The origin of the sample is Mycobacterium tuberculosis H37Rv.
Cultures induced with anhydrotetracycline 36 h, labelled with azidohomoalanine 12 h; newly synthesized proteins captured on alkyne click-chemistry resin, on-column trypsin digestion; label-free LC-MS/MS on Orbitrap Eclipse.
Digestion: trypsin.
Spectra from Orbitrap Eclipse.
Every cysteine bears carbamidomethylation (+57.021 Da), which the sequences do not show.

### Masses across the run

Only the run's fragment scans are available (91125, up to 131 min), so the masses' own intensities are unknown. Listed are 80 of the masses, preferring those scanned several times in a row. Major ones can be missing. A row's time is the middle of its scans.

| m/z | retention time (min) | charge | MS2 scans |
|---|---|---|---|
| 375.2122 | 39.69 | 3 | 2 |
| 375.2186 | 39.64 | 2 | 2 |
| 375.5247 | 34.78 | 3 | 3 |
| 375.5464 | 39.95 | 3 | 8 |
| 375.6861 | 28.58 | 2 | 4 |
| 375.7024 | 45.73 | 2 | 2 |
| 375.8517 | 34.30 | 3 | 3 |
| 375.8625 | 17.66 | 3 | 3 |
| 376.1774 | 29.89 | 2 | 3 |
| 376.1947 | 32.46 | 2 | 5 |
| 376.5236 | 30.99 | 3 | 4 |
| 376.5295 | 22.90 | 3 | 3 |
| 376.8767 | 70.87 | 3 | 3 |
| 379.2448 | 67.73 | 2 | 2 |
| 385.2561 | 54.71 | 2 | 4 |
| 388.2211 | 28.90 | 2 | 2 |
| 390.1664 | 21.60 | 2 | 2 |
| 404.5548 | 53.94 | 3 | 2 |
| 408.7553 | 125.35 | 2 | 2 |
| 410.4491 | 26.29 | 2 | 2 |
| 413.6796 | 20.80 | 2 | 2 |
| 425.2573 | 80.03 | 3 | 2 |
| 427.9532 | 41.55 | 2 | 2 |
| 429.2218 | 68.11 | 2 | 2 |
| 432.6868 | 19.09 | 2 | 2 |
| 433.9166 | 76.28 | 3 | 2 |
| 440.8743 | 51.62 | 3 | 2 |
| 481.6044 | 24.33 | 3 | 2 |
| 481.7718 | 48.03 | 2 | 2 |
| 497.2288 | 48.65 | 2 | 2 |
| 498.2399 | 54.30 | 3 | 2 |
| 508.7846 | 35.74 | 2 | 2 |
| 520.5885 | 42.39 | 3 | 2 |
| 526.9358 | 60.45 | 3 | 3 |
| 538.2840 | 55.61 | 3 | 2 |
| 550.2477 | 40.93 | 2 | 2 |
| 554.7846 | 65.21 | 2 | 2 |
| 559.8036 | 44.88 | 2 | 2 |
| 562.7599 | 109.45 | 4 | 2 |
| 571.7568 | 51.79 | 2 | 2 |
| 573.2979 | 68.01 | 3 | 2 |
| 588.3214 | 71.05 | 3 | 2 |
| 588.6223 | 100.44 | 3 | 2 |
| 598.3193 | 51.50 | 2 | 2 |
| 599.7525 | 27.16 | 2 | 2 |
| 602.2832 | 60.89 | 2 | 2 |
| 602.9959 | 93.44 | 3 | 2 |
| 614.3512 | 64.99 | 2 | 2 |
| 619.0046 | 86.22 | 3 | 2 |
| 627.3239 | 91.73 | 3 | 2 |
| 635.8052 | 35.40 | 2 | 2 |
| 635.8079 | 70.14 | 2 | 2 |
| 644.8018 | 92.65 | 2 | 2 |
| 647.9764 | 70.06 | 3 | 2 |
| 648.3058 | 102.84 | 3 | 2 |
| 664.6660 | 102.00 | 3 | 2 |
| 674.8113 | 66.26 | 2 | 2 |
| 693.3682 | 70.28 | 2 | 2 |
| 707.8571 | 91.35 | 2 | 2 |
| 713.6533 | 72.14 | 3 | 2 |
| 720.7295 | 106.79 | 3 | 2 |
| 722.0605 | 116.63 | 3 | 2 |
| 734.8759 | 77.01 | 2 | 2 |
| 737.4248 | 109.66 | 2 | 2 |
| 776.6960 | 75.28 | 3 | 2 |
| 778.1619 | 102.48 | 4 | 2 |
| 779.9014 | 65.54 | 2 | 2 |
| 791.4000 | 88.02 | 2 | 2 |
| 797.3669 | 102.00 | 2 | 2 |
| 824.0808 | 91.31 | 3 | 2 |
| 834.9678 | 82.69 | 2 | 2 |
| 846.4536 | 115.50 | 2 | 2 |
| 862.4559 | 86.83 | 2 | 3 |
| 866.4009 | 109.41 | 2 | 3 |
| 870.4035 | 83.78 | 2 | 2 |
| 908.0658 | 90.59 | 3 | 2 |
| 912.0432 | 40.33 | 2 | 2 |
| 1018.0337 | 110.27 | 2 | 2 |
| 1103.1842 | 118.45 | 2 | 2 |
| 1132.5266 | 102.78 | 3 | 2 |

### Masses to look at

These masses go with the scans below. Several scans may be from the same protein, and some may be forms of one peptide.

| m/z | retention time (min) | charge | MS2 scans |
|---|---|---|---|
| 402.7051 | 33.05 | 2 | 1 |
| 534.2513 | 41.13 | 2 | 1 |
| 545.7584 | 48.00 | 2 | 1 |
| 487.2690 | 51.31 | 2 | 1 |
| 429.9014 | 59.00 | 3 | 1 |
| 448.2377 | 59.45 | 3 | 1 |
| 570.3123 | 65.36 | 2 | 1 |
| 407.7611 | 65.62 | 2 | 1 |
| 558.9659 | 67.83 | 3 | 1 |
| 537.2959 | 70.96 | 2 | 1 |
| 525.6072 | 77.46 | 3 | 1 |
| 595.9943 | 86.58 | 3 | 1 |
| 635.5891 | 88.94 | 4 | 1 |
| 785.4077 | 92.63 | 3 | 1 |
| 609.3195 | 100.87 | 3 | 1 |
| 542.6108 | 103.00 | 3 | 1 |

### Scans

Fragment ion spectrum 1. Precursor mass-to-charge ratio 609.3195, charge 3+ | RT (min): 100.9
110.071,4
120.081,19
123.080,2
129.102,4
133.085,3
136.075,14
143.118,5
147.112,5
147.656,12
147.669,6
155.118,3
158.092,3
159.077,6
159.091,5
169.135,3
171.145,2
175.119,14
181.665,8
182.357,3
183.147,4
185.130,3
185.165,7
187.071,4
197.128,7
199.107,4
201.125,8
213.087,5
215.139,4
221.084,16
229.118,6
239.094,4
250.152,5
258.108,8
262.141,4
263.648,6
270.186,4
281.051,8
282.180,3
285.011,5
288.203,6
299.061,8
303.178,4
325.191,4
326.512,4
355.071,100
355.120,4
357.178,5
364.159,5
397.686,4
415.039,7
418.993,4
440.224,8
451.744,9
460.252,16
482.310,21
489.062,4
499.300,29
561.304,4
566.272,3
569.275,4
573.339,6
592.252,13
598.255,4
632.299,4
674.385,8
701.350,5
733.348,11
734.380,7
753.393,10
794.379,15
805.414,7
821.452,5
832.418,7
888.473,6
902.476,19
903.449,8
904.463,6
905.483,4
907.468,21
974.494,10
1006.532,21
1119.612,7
Annotated peaks:
m/z 158.09: y1-NH3
m/z 159.09: imm. W
m/z 175.12: y1
m/z 288.20: y2
m/z 569.28: b5
m/z 632.30: y5
m/z 733.35: y6
m/z 753.39: b7
m/z 832.42: y7
m/z 903.45: y8
m/z 905.48: b9-H2O
m/z 974.49: y9
Top hit: WGEVPIAVAAVTNDDLR [90%]
From: Probable fatty-acid-CoA ligase FadD5 (Fatty-acid-CoA synthetase) (Fatty-acid-CoA synthase) (fadD5, O07411)

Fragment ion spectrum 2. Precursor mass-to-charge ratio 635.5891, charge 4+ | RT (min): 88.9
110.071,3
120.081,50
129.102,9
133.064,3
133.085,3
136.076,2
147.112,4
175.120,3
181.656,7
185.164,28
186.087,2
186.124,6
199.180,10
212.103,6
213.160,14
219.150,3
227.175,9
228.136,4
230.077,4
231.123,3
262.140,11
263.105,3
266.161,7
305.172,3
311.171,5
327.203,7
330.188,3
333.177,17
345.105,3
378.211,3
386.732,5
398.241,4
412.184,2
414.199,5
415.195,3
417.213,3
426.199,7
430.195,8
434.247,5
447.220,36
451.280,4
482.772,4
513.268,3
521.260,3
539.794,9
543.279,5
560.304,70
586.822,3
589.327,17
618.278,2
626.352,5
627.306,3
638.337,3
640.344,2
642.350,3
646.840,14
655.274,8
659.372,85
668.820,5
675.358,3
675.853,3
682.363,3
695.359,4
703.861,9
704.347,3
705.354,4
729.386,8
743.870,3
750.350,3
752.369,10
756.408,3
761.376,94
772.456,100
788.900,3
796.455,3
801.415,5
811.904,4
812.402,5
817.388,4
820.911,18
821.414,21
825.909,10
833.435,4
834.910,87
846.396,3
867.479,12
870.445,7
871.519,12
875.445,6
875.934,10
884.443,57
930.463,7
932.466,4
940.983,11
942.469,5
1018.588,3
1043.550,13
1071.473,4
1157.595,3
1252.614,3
Annotated peaks:
m/z 110.07: imm. H
m/z 120.08: imm. F
m/z 129.10: y1-H2O
m/z 147.11: y1
m/z 185.16: VI-CO internal
m/z 186.09: NA internal
m/z 186.12: b2
m/z 212.10: PN internal
m/z 213.16: VI internal
m/z 228.14: IN internal
m/z 230.08: DGG internal
m/z 262.14: y2
m/z 263.11: DF internal
m/z 266.16: KH internal
m/z 305.17: b3-H2O
m/z 311.17: PNV internal
m/z 327.20: KPT internal
m/z 330.19: y6++
m/z 333.18: y3
m/z 345.11: DGGD internal
m/z 386.73: y7++
m/z 398.24: VINA internal
m/z 414.20: INAD internal
m/z 417.21: PTFA internal
m/z 426.20: PNVD internal
m/z 430.20: y4-NH3
m/z 434.25: b8++
m/z 447.22: y4
m/z 451.28: b4
m/z 482.77: b9++
m/z 539.79: b10++
m/z 543.28: y5-NH3
m/z 560.30: y5
m/z 586.82: y11-H2O++
m/z 589.33: b11++
m/z 642.35: y6-NH3
m/z 646.84: b12++
m/z 659.37: y6
m/z 675.36: b13++
m/z 703.86: b14++
m/z 752.37: b15-H2O++
m/z 761.38: b15++
m/z 772.46: y7
m/z 825.91: b16-H2O++
m/z 834.91: b16++
m/z 867.48: b8
m/z 871.52: y8
m/z 875.45: b17-H2O++
m/z 875.93: b17-NH3++
m/z 884.44: b17++
m/z 932.47: b18-NH3++
m/z 940.98: b18++
m/z 1018.59: y9
Top hit: GKHKPTFAPNVDGGDFVIVINADK [99%]
From: Large ribosomal subunit protein uL13 (rplM, P9WHE1)

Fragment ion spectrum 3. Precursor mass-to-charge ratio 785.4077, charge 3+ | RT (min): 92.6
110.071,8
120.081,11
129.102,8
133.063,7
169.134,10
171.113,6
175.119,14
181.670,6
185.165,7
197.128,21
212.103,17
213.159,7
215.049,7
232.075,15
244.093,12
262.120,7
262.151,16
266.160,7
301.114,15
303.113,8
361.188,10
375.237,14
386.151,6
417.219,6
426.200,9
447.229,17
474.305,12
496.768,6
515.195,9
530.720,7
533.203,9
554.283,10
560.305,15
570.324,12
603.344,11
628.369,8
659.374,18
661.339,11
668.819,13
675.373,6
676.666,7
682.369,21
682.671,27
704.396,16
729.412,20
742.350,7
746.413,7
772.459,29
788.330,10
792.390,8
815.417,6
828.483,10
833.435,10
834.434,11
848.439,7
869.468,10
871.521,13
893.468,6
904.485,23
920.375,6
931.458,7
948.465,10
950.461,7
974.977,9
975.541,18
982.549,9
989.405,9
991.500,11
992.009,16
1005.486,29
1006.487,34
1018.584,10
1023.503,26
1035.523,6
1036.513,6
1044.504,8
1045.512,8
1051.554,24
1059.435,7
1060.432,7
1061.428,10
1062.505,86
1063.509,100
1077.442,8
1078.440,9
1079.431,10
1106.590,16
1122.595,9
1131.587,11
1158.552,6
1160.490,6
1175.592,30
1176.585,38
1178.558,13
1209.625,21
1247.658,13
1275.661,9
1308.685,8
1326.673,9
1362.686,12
Relative to scan 2, the neutral mass is about 185.13 Da lighter. Shared peaks include scan 2's y5, y6, y7, y8 and y9. Moved by the same mass, divided by the ion's charge: scan 2's b4 to 266.16 (b2 here), b8 to 682.37 (b6 here), b10++ to 447.23 (b8++ here), b11++ to 496.77 (b9++ here), b12++ to 554.28 (b10++ here).
Annotated peaks:
m/z 110.07: imm. H
m/z 120.08: imm. F
m/z 129.10: y1-H2O
m/z 266.16: b2
m/z 447.23: b8++
m/z 496.77: b9++
m/z 554.28: b10++
m/z 560.31: y5
m/z 659.37: y6
m/z 668.82: b13++
m/z 682.37: b6
m/z 742.35: b14++
m/z 772.46: y7
m/z 848.44: b16++
m/z 871.52: y8
m/z 893.47: b8
m/z 1018.58: y9
m/z 1036.51: y20-NH3++
m/z 1247.66: y12
m/z 1362.69: y13
Top hit: HKPTFAPNVDGGDFVIVINADK [90%]
From: Large ribosomal subunit protein uL13 (rplM, P9WHE1)
Apparently also in the isolation window: ACATEPTGMSAVLGGDETEVLSR (3+), giving y1 175.12, b2 232.08, y2 262.15, b3 303.11, y3 375.24, y4 474.31, b5 533.20, y5 603.34, y6 704.40, y7 833.44, y8 948.47, y9 1005.49, y10 1062.51, y11 1175.59

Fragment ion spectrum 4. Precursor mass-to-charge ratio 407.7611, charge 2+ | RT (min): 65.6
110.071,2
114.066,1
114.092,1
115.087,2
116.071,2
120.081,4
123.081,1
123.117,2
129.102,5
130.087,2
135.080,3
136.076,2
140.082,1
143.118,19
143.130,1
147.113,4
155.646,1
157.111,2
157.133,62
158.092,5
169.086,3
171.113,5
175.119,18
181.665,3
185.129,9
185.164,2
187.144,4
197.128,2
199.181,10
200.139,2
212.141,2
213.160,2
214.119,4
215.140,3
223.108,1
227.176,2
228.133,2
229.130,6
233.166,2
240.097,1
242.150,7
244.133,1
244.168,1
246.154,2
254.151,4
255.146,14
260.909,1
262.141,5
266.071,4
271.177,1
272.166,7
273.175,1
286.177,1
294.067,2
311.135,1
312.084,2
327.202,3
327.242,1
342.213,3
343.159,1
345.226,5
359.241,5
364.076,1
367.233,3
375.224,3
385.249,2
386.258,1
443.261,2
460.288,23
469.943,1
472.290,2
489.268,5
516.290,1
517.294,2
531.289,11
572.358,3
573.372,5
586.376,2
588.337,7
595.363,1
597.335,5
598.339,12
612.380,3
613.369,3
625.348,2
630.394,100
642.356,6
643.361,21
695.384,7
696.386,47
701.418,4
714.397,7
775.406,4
Annotated peaks:
m/z 143.12: IG-CO internal
m/z 157.13: a2
m/z 158.09: y1-NH3
m/z 171.11: IG internal
m/z 175.12: y1
m/z 185.13: b2
m/z 187.14: IT-CO internal
m/z 197.13: IT-H2O internal
m/z 215.14: IT internal
m/z 229.13: y2-NH3
m/z 242.15: b3
m/z 246.15: y2
m/z 286.18: TLA internal
m/z 342.21: y3-NH3
m/z 359.24: y3
m/z 443.26: y4-NH3
m/z 460.29: y4
m/z 573.37: y5
m/z 612.38: y6-H2O
m/z 613.37: y6-NH3
m/z 630.39: y6
Top hit: AIGITLAR [99%]
From: Acyl-[acyl-carrier-protein] dehydrogenase MbtN (mbtN, P9WQF9)

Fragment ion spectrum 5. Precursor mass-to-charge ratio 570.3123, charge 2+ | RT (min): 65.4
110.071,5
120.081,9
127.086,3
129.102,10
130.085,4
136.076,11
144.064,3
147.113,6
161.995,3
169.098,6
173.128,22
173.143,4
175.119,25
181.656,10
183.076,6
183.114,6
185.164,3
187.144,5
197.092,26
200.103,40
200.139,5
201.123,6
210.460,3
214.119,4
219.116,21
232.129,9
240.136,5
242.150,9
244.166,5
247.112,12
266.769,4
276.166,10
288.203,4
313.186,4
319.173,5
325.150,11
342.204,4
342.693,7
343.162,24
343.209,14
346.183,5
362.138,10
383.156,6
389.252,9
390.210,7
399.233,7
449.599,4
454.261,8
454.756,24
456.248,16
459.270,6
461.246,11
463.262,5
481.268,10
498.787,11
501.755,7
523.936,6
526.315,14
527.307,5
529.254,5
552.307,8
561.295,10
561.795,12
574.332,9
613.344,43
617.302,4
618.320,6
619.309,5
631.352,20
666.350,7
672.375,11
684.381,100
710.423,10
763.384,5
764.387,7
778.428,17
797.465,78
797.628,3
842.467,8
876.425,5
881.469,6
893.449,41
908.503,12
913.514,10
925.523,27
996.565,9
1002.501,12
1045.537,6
Annotated peaks:
m/z 110.07: imm. H
m/z 144.06: b1
m/z 175.12: y1
m/z 197.09: b2-H2O
m/z 200.10: AQ internal
m/z 242.15: QL internal
m/z 276.17: y2
m/z 313.19: AQL internal
m/z 325.15: b3-H2O
m/z 342.69: y6++
m/z 343.16: b3
m/z 389.25: y3
m/z 399.23: y7++
m/z 454.26: y8-H2O++
m/z 454.76: y8-NH3++
m/z 456.25: b4
m/z 463.26: y8++
m/z 498.79: y9++
m/z 526.32: y4
m/z 561.80: p-NH3++
m/z 613.34: y5
m/z 684.38: y6
m/z 797.47: y7
m/z 908.50: y8-NH3
m/z 925.52: y8
m/z 996.57: y9
Top hit: (ac)-TAQLASHLTR [99%]
From: Probable fatty-acid-CoA ligase FadD5 (Fatty-acid-CoA synthetase) (Fatty-acid-CoA synthase) (fadD5, O07411)
Apparently also in the isolation window: M(ox)VDFGLAAGSR (2+), giving b2 247.11, y3 319.17, b3 362.14, y4 390.21, y5 461.25, y6 574.33, y7 631.35, y8 778.43, y9 893.45

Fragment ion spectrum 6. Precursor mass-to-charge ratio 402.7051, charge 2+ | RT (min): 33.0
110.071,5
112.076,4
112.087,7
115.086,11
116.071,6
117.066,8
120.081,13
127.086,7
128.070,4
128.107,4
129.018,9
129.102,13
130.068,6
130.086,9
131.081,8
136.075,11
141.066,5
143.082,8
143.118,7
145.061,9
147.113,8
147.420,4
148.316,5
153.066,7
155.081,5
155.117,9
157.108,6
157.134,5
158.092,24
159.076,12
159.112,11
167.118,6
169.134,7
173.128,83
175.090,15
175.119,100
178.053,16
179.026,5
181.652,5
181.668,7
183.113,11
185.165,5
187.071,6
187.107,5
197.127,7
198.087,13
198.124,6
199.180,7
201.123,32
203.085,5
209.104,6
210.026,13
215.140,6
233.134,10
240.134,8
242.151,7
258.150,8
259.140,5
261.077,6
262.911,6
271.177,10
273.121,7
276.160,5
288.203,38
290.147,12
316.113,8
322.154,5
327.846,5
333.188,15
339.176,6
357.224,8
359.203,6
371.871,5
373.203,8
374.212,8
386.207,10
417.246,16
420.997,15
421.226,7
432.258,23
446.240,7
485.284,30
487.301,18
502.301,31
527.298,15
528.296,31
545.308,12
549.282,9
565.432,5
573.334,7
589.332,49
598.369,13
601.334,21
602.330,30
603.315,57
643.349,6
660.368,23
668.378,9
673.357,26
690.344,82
Annotated peaks:
m/z 112.09: imm. R-NH3
m/z 157.11: y1-H2O
m/z 158.09: y1-NH3
m/z 175.09: a2
m/z 175.12: y1
m/z 203.09: b2
m/z 374.21: y3
m/z 487.30: y4
m/z 602.33: y5
m/z 673.36: y6
Top hit: MADLQAR [95%]
From: Acyl-[acyl-carrier-protein] dehydrogenase MbtN (mbtN, P9WQF9)

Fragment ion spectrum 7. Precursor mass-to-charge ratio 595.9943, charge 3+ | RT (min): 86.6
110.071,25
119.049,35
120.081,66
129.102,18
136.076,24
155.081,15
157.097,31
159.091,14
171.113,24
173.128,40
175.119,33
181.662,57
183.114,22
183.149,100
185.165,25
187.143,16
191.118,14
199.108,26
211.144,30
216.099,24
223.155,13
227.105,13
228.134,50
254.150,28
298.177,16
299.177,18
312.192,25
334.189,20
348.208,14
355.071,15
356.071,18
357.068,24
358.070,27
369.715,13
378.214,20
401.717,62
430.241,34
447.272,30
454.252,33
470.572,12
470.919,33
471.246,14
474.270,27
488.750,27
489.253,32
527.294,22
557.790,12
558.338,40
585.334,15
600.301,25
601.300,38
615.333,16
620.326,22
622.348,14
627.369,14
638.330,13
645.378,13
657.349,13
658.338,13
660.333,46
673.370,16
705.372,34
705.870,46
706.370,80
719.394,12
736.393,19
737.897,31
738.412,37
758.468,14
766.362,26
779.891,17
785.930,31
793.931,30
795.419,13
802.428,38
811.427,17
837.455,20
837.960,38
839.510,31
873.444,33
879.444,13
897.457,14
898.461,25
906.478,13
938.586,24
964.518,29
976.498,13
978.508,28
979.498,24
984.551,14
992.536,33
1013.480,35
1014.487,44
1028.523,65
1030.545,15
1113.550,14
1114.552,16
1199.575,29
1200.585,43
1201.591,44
Annotated peaks:
m/z 110.07: imm. H
m/z 171.11: a2
m/z 175.12: y1
m/z 199.11: b2
m/z 312.19: b3
m/z 369.72: y7-CH4SO++
m/z 401.72: y7++
m/z 558.34: y5
m/z 627.37: b6-H2O
m/z 645.38: b6
m/z 705.37: y6
m/z 737.90: y13++
m/z 785.93: y14-NH3++
m/z 802.43: y7
m/z 964.52: y9-CH4SO
m/z 984.55: b9
m/z 1028.52: y9
Top hit: TPLPVHLPEPM(ox)AAQLR [99%]
From: Conserved alanine and glycine and valine rich protein (Rv2696c, I6XF31)

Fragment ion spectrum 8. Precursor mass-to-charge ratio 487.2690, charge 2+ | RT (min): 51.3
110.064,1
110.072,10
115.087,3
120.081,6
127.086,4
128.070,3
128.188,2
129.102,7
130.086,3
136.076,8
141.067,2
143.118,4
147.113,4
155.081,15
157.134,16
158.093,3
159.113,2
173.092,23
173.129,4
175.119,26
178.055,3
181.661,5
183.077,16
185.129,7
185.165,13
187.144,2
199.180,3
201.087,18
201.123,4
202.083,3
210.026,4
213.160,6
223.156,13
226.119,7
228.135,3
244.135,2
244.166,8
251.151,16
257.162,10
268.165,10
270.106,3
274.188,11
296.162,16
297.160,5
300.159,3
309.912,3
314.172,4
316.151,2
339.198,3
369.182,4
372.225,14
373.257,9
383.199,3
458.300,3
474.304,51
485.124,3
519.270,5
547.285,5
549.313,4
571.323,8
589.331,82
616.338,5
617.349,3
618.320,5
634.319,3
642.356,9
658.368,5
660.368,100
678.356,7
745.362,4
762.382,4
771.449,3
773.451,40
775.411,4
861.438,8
Annotated peaks:
m/z 157.13: AL-CO internal
m/z 158.09: y1-NH3
m/z 173.09: a2
m/z 173.13: TV-CO internal
m/z 175.12: y1
m/z 183.08: b2-H2O
m/z 185.13: AL internal
m/z 201.09: b2
m/z 201.12: TV internal
m/z 257.16: y2-NH3
m/z 274.19: y2
m/z 296.16: b3-H2O
m/z 314.17: b3
m/z 316.15: DTV internal
m/z 373.26: y3
m/z 474.30: y4
m/z 571.32: y5-H2O
m/z 589.33: y5
m/z 642.36: y6-H2O
m/z 660.37: y6
m/z 773.45: y7
Top hit: EALADTVVR [99%]
From: Conserved alanine and glycine and valine rich protein (Rv2696c, I6XF31)

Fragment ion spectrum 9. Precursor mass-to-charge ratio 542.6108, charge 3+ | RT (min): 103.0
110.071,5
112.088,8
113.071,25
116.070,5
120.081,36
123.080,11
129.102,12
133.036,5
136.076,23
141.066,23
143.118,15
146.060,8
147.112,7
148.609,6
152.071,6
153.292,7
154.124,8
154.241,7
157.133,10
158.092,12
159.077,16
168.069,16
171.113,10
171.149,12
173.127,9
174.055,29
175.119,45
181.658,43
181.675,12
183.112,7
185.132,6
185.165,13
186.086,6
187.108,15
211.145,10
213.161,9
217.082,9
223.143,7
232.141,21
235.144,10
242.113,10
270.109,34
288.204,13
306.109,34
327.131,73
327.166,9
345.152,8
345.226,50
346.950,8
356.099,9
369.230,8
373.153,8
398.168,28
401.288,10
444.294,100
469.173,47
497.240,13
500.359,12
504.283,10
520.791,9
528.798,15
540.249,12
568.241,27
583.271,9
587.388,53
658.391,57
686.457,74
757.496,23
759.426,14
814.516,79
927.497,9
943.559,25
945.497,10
Annotated peaks:
m/z 112.09: imm. R-NH3
m/z 136.08: imm. Y
m/z 158.09: y1-NH3
m/z 175.12: y1
m/z 232.14: y2
m/z 306.11: b2
m/z 345.23: y3
m/z 444.29: y4
m/z 469.17: b3
m/z 520.79: y10-H2O++
m/z 540.25: a4
m/z 568.24: b4
m/z 658.39: y6
m/z 927.50: y9-H2O
m/z 945.50: y9
Top hit: SW(diox)YVIDATDVVLGR [90%]
From: Large ribosomal subunit protein uL13 (rplM, P9WHE1)

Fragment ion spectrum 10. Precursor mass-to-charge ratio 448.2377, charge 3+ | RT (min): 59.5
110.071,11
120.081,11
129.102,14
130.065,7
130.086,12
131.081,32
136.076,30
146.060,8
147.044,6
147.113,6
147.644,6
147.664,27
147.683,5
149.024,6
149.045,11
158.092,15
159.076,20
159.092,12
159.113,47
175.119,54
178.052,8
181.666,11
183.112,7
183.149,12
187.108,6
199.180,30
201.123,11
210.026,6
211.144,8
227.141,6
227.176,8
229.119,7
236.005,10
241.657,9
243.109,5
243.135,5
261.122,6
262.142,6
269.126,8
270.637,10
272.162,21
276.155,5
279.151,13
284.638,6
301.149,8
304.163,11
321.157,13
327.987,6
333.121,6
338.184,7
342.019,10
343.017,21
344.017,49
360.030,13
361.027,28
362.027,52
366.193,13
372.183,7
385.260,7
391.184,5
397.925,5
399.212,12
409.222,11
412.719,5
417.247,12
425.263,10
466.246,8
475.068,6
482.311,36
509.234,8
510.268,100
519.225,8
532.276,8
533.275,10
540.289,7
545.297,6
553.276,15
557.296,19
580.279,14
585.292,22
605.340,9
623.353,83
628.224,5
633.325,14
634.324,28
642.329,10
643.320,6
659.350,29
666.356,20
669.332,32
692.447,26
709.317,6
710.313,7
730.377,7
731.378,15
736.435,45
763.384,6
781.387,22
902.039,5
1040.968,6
Annotated peaks:
m/z 158.09: y1-NH3
m/z 159.09: imm. W
m/z 175.12: y1
m/z 284.64: b4-NH3++
m/z 304.16: y2
m/z 399.21: b3
m/z 417.25: y3
m/z 557.30: a4
m/z 585.29: b4
m/z 642.33: y5-NH3
m/z 659.35: y5
m/z 666.36: b5-H2O
Top hit: RQNWVNQLER [99%]
From: Probable fatty-acid-CoA ligase FadD5 (Fatty-acid-CoA synthetase) (Fatty-acid-CoA synthase) (fadD5, O07411)
Apparently also in the isolation window: SALLTAYR (2+), giving b2 159.08, b3 272.16, y2 338.18, y3 409.22, y4 510.27, y5 623.35, y6 736.44

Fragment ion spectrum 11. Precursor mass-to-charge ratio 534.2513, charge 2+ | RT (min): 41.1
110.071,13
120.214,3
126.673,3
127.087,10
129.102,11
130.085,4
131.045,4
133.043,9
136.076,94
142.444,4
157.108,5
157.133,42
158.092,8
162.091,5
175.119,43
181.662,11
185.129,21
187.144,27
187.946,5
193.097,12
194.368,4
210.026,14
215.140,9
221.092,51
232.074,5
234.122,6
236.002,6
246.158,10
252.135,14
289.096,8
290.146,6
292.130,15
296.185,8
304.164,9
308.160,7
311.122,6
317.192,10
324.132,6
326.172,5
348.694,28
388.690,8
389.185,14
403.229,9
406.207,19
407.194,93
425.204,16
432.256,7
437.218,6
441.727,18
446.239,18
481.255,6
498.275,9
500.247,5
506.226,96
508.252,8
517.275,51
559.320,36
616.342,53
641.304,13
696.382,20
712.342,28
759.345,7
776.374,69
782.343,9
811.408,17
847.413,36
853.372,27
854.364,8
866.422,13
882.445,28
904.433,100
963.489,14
Annotated peaks:
m/z 133.04: imm. C(cam)
m/z 136.08: imm. Y
m/z 157.11: y1-H2O
m/z 158.09: y1-NH3
m/z 175.12: y1
m/z 193.10: a2
m/z 221.09: b2
m/z 289.10: GAC internal
m/z 292.13: b3
m/z 304.16: y2
m/z 388.69: y6++
m/z 403.23: y3
m/z 500.25: y4-NH3
m/z 517.28: y4
m/z 616.34: y5
m/z 759.35: y6-NH3
m/z 776.37: y6
m/z 847.41: y7
m/z 904.43: y8
Top hit: YGACVNVER [99%]
From: Probable fatty-acid-CoA ligase FadD5 (Fatty-acid-CoA synthetase) (Fatty-acid-CoA synthase) (fadD5, O07411)
Apparently also in the isolation window: ALADHIEAAR (2+), giving b2 185.13, y2 246.16, y3 317.19, y4 446.24, b5 508.25, y5 559.32, y6 696.38, y7 811.41, y8 882.45

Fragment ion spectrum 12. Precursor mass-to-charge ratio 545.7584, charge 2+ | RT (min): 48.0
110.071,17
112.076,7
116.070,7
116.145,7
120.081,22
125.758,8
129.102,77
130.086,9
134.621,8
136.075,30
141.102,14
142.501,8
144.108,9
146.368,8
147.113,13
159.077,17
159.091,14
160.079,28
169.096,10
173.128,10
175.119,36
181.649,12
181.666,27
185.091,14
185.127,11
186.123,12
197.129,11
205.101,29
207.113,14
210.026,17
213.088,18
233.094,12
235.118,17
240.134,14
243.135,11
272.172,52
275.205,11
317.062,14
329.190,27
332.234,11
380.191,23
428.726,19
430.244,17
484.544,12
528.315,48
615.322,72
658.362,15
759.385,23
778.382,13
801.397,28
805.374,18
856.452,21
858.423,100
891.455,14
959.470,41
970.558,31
Annotated peaks:
m/z 159.09: imm. W
m/z 175.12: y1
m/z 205.10: a2
m/z 233.09: b2
m/z 272.17: y2
m/z 329.19: y3
m/z 430.24: y4
m/z 615.32: y6
m/z 801.40: y7
m/z 858.42: y8
m/z 959.47: y9
Top hit: MTGWGQTGPR [99%]
From: Alpha-methylacyl-CoA racemase (mcr, O06543)

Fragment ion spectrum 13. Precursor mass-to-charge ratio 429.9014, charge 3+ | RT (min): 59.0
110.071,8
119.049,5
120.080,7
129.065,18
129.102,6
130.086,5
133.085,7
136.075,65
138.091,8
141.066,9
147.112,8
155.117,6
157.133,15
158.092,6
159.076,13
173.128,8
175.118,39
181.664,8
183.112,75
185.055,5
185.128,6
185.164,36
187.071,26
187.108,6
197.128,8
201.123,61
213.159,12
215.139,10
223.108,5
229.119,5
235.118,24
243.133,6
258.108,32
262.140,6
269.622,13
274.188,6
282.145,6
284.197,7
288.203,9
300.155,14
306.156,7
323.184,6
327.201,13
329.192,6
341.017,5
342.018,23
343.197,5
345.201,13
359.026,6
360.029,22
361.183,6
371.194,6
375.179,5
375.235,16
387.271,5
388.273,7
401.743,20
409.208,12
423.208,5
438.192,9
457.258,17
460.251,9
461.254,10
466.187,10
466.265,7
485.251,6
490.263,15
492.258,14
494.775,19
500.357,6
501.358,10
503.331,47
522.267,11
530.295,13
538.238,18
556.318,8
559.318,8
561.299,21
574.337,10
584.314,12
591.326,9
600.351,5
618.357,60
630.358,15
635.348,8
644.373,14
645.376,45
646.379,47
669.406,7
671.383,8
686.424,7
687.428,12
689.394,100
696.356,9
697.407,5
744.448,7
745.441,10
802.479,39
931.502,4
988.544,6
Annotated peaks:
m/z 129.10: y1-H2O
m/z 130.09: y1-NH3
m/z 147.11: y1
m/z 201.12: a2
m/z 229.12: b2
m/z 258.11: AGE internal
m/z 282.15: b3-H2O
m/z 300.16: b3
m/z 345.20: y6++
m/z 371.19: AGEL internal
m/z 401.74: y7++
m/z 457.26: y8-H2O++
m/z 466.27: y8++
m/z 494.78: y9++
m/z 503.33: y4
m/z 530.30: y10++
m/z 600.35: y5-H2O
m/z 618.36: y5
m/z 671.38: y6-H2O
m/z 689.39: y6
m/z 802.48: y7
m/z 988.54: y9
Top hit: EVAGELADSLRK [99%]
From: Conserved alanine and glycine and valine rich protein (Rv2696c, I6XF31)
Apparently also in the isolation window: LVALVADR (2+), giving y1 175.12, b2 213.16, b3 284.20, y3 361.18, y4 460.25, y6 644.37

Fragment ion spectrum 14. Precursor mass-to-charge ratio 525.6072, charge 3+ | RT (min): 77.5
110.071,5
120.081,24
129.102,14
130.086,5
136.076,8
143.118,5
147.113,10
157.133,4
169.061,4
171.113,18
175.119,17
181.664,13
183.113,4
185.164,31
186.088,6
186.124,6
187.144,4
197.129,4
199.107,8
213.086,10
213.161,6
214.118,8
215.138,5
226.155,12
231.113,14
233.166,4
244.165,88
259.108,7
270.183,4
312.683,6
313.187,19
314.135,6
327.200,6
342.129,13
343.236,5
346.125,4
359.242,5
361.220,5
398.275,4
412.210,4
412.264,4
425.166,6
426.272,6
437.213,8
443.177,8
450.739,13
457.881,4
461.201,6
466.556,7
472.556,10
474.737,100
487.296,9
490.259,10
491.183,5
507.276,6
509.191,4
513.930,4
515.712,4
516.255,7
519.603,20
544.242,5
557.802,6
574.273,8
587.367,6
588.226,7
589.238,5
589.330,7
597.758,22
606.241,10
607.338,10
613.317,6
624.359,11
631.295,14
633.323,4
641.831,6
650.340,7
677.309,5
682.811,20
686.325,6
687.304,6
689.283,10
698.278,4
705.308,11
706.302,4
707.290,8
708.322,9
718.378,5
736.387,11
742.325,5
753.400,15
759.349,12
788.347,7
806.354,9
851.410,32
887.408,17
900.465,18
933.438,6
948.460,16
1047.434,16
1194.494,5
Annotated peaks:
m/z 110.07: imm. H
m/z 120.08: imm. F
m/z 175.12: y1
m/z 259.11: b2-NH3
m/z 312.68: y5++
m/z 313.19: QAL internal
m/z 359.24: y3
m/z 450.74: y7++
m/z 487.30: y4
m/z 507.28: y8++
m/z 519.60: p-H2O+++
m/z 544.24: b5-H2O
m/z 557.80: y9++
m/z 607.34: y5-NH3
m/z 613.32: y10-NH3++
m/z 624.36: y5
m/z 641.83: y11-NH3++
m/z 650.34: y11++
m/z 736.39: y6-NH3
m/z 753.40: y6
m/z 900.47: y7
m/z 933.44: b8-H2O
Top hit: QFGQTLFEHQALR [99%]
From: Acyl-[acyl-carrier-protein] dehydrogenase MbtN (mbtN, P9WQF9)
Apparently also in the isolation window: LVGLFCQQGHFDR (3+), giving b2 213.16, b3 270.18, y3 437.21, y4 574.27, y5 631.30, y6 759.35, y7 887.41

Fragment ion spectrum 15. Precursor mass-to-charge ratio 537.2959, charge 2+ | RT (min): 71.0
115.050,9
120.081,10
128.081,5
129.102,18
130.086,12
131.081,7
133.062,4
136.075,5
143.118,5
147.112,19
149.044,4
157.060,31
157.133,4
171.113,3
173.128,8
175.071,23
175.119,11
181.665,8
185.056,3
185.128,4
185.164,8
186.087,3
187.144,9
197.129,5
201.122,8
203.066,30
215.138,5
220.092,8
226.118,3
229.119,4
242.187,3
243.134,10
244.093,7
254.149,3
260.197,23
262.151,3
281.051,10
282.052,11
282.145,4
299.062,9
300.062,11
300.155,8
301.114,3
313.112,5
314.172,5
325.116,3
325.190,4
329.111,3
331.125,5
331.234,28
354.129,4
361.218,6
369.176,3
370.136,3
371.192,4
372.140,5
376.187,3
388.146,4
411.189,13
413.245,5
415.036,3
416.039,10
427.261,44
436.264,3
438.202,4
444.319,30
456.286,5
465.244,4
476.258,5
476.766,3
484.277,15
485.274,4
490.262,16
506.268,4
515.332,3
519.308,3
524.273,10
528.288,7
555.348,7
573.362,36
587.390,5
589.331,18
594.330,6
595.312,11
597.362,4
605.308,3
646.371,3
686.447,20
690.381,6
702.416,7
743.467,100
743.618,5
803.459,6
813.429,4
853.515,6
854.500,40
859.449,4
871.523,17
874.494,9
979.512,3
Annotated peaks:
m/z 129.10: y1-H2O
m/z 130.09: y1-NH3
m/z 143.12: GL-CO internal
m/z 147.11: y1
m/z 157.13: LA-CO internal
m/z 171.11: GL internal
m/z 175.07: a2
m/z 185.06: b2-H2O
m/z 185.13: LA internal
m/z 186.09: QG internal
m/z 203.07: b2
m/z 215.14: LE-CO internal
m/z 242.19: y2-H2O
m/z 243.13: LE internal
m/z 244.09: DQ internal
m/z 260.20: y2
m/z 282.15: GLE-H2O internal
m/z 300.16: GLE internal
m/z 301.11: DQG internal
m/z 313.11: b3-H2O
m/z 314.17: ELA internal
m/z 331.13: b3
m/z 331.23: y3
m/z 370.14: b4-H2O
m/z 388.15: b4
m/z 427.26: y8-H2O++
m/z 436.26: y8++
m/z 444.32: y4
m/z 528.29: p-H2O++
m/z 555.35: y5-H2O
m/z 573.36: y5
m/z 686.45: y6
m/z 743.47: y7
m/z 853.52: y8-H2O
m/z 854.50: y8-NH3
m/z 871.52: y8
Top hit: SDQGLELALK [99%]
From: Alpha-methylacyl-CoA racemase (mcr, O06543)

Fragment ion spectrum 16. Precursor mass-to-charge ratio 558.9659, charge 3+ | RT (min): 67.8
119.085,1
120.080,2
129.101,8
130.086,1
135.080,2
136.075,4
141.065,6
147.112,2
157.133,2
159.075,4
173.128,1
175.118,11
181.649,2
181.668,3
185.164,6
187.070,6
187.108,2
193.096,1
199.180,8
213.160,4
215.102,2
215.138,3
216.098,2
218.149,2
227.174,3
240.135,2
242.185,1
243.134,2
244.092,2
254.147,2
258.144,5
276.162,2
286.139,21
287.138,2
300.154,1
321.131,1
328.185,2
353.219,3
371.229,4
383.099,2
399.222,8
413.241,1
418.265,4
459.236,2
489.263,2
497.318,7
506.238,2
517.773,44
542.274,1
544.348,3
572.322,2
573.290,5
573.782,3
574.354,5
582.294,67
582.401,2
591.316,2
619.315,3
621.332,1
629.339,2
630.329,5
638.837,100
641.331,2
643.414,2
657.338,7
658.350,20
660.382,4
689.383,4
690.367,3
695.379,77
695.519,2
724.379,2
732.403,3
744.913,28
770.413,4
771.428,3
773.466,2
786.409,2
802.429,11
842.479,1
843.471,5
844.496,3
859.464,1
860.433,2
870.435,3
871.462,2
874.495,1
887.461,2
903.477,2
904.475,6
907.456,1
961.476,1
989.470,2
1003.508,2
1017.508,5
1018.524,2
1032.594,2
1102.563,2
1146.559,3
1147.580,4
Annotated peaks:
m/z 136.08: imm. Y
m/z 159.08: a2
m/z 175.12: y1
m/z 185.16: VL-CO internal
m/z 187.07: b2
m/z 187.11: DV-CO internal
m/z 213.16: VL internal
m/z 215.10: DV internal
m/z 215.14: IE-CO internal
m/z 243.13: IE internal
m/z 258.14: a3
m/z 286.14: b3
m/z 287.14: y2-NH3
m/z 300.15: IEG internal
m/z 328.19: DVL internal
m/z 399.22: b4
m/z 413.24: LIEG internal
m/z 489.26: y8++
m/z 506.24: EGYR internal
m/z 517.77: y9++
m/z 573.29: y10-H2O++
m/z 573.78: y10-NH3++
m/z 582.29: y10++
m/z 630.33: y11-NH3++
m/z 638.84: y11++
m/z 641.33: y6-NH3
m/z 658.35: y6
m/z 695.38: y12++
m/z 744.91: y13++
m/z 802.43: y14++
m/z 1017.51: y9-NH3
m/z 1146.56: y10-NH3
Top hit: ADVLIEGYRPGVTER [99%]
From: Alpha-methylacyl-CoA racemase (mcr, O06543)
Apparently also in the isolation window: ILSGGVDSTALYPPKR (3+), giving b2 227.17, b4 371.23, y4 497.32, y5 660.38, y6 773.47

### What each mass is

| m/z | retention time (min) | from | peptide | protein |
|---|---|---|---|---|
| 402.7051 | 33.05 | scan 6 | MADLQAR | mbtN |
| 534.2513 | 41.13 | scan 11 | YGACVNVER | fadD5 |
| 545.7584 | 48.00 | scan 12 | MTGWGQTGPR | mcr |
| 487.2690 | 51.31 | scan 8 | EALADTVVR | Conserved alanine and glycine and valine rich protein (I6XF31) |
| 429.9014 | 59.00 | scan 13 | EVAGELADSLRK | Conserved alanine and glycine and valine rich protein (I6XF31) |
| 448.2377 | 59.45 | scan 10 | RQNWVNQLER | fadD5 |
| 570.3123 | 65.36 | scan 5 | (ac)-TAQLASHLTR | fadD5 |
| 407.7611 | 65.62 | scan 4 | AIGITLAR | mbtN |
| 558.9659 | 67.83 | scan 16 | ADVLIEGYRPGVTER | mcr |
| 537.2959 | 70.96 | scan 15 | SDQGLELALK | mcr |
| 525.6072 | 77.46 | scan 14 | QFGQTLFEHQALR | mbtN |
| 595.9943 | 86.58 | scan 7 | TPLPVHLPEPM(ox)AAQLR | Conserved alanine and glycine and valine rich protein (I6XF31) |
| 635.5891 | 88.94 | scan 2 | GKHKPTFAPNVDGGDFVIVINADK | rplM |
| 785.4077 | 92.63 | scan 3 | HKPTFAPNVDGGDFVIVINADK | rplM |
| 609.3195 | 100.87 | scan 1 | WGEVPIAVAAVTNDDLR | fadD5 |
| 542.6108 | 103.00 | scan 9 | SW(diox)YVIDATDVVLGR | rplM |

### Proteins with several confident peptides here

- Scans 1, 5, 10 and 11: 4 peptides of Probable fatty-acid-CoA ligase FadD5 (Fatty-acid-CoA synthetase) (Fatty-acid-CoA synthase) (fadD5, O07411). These scans cover residues 2-11, 25-34, 469-485 and 529-537 of its 554 residues.
- Scans 2, 3 and 9: 3 peptides of Large ribosomal subunit protein uL13 (rplM, P9WHE1). These scans cover residues 14-27 and 38-61 of its 147 residues.
- Scans 4, 6 and 14: 3 peptides of Acyl-[acyl-carrier-protein] dehydrogenase MbtN (mbtN, P9WQF9). These scans cover residues 252-259, 265-277 and 280-286 of its 386 residues.
- Scans 7, 8 and 13: 3 peptides of Conserved alanine and glycine and valine rich protein (Rv2696c, I6XF31). These scans cover residues 123-134, 190-198 and 208-223 of its 259 residues.
- Scans 12, 15 and 16: 3 peptides of Alpha-methylacyl-CoA racemase (mcr, O06543). These scans cover residues 63-72, 77-91 and 111-120 of its 360 residues.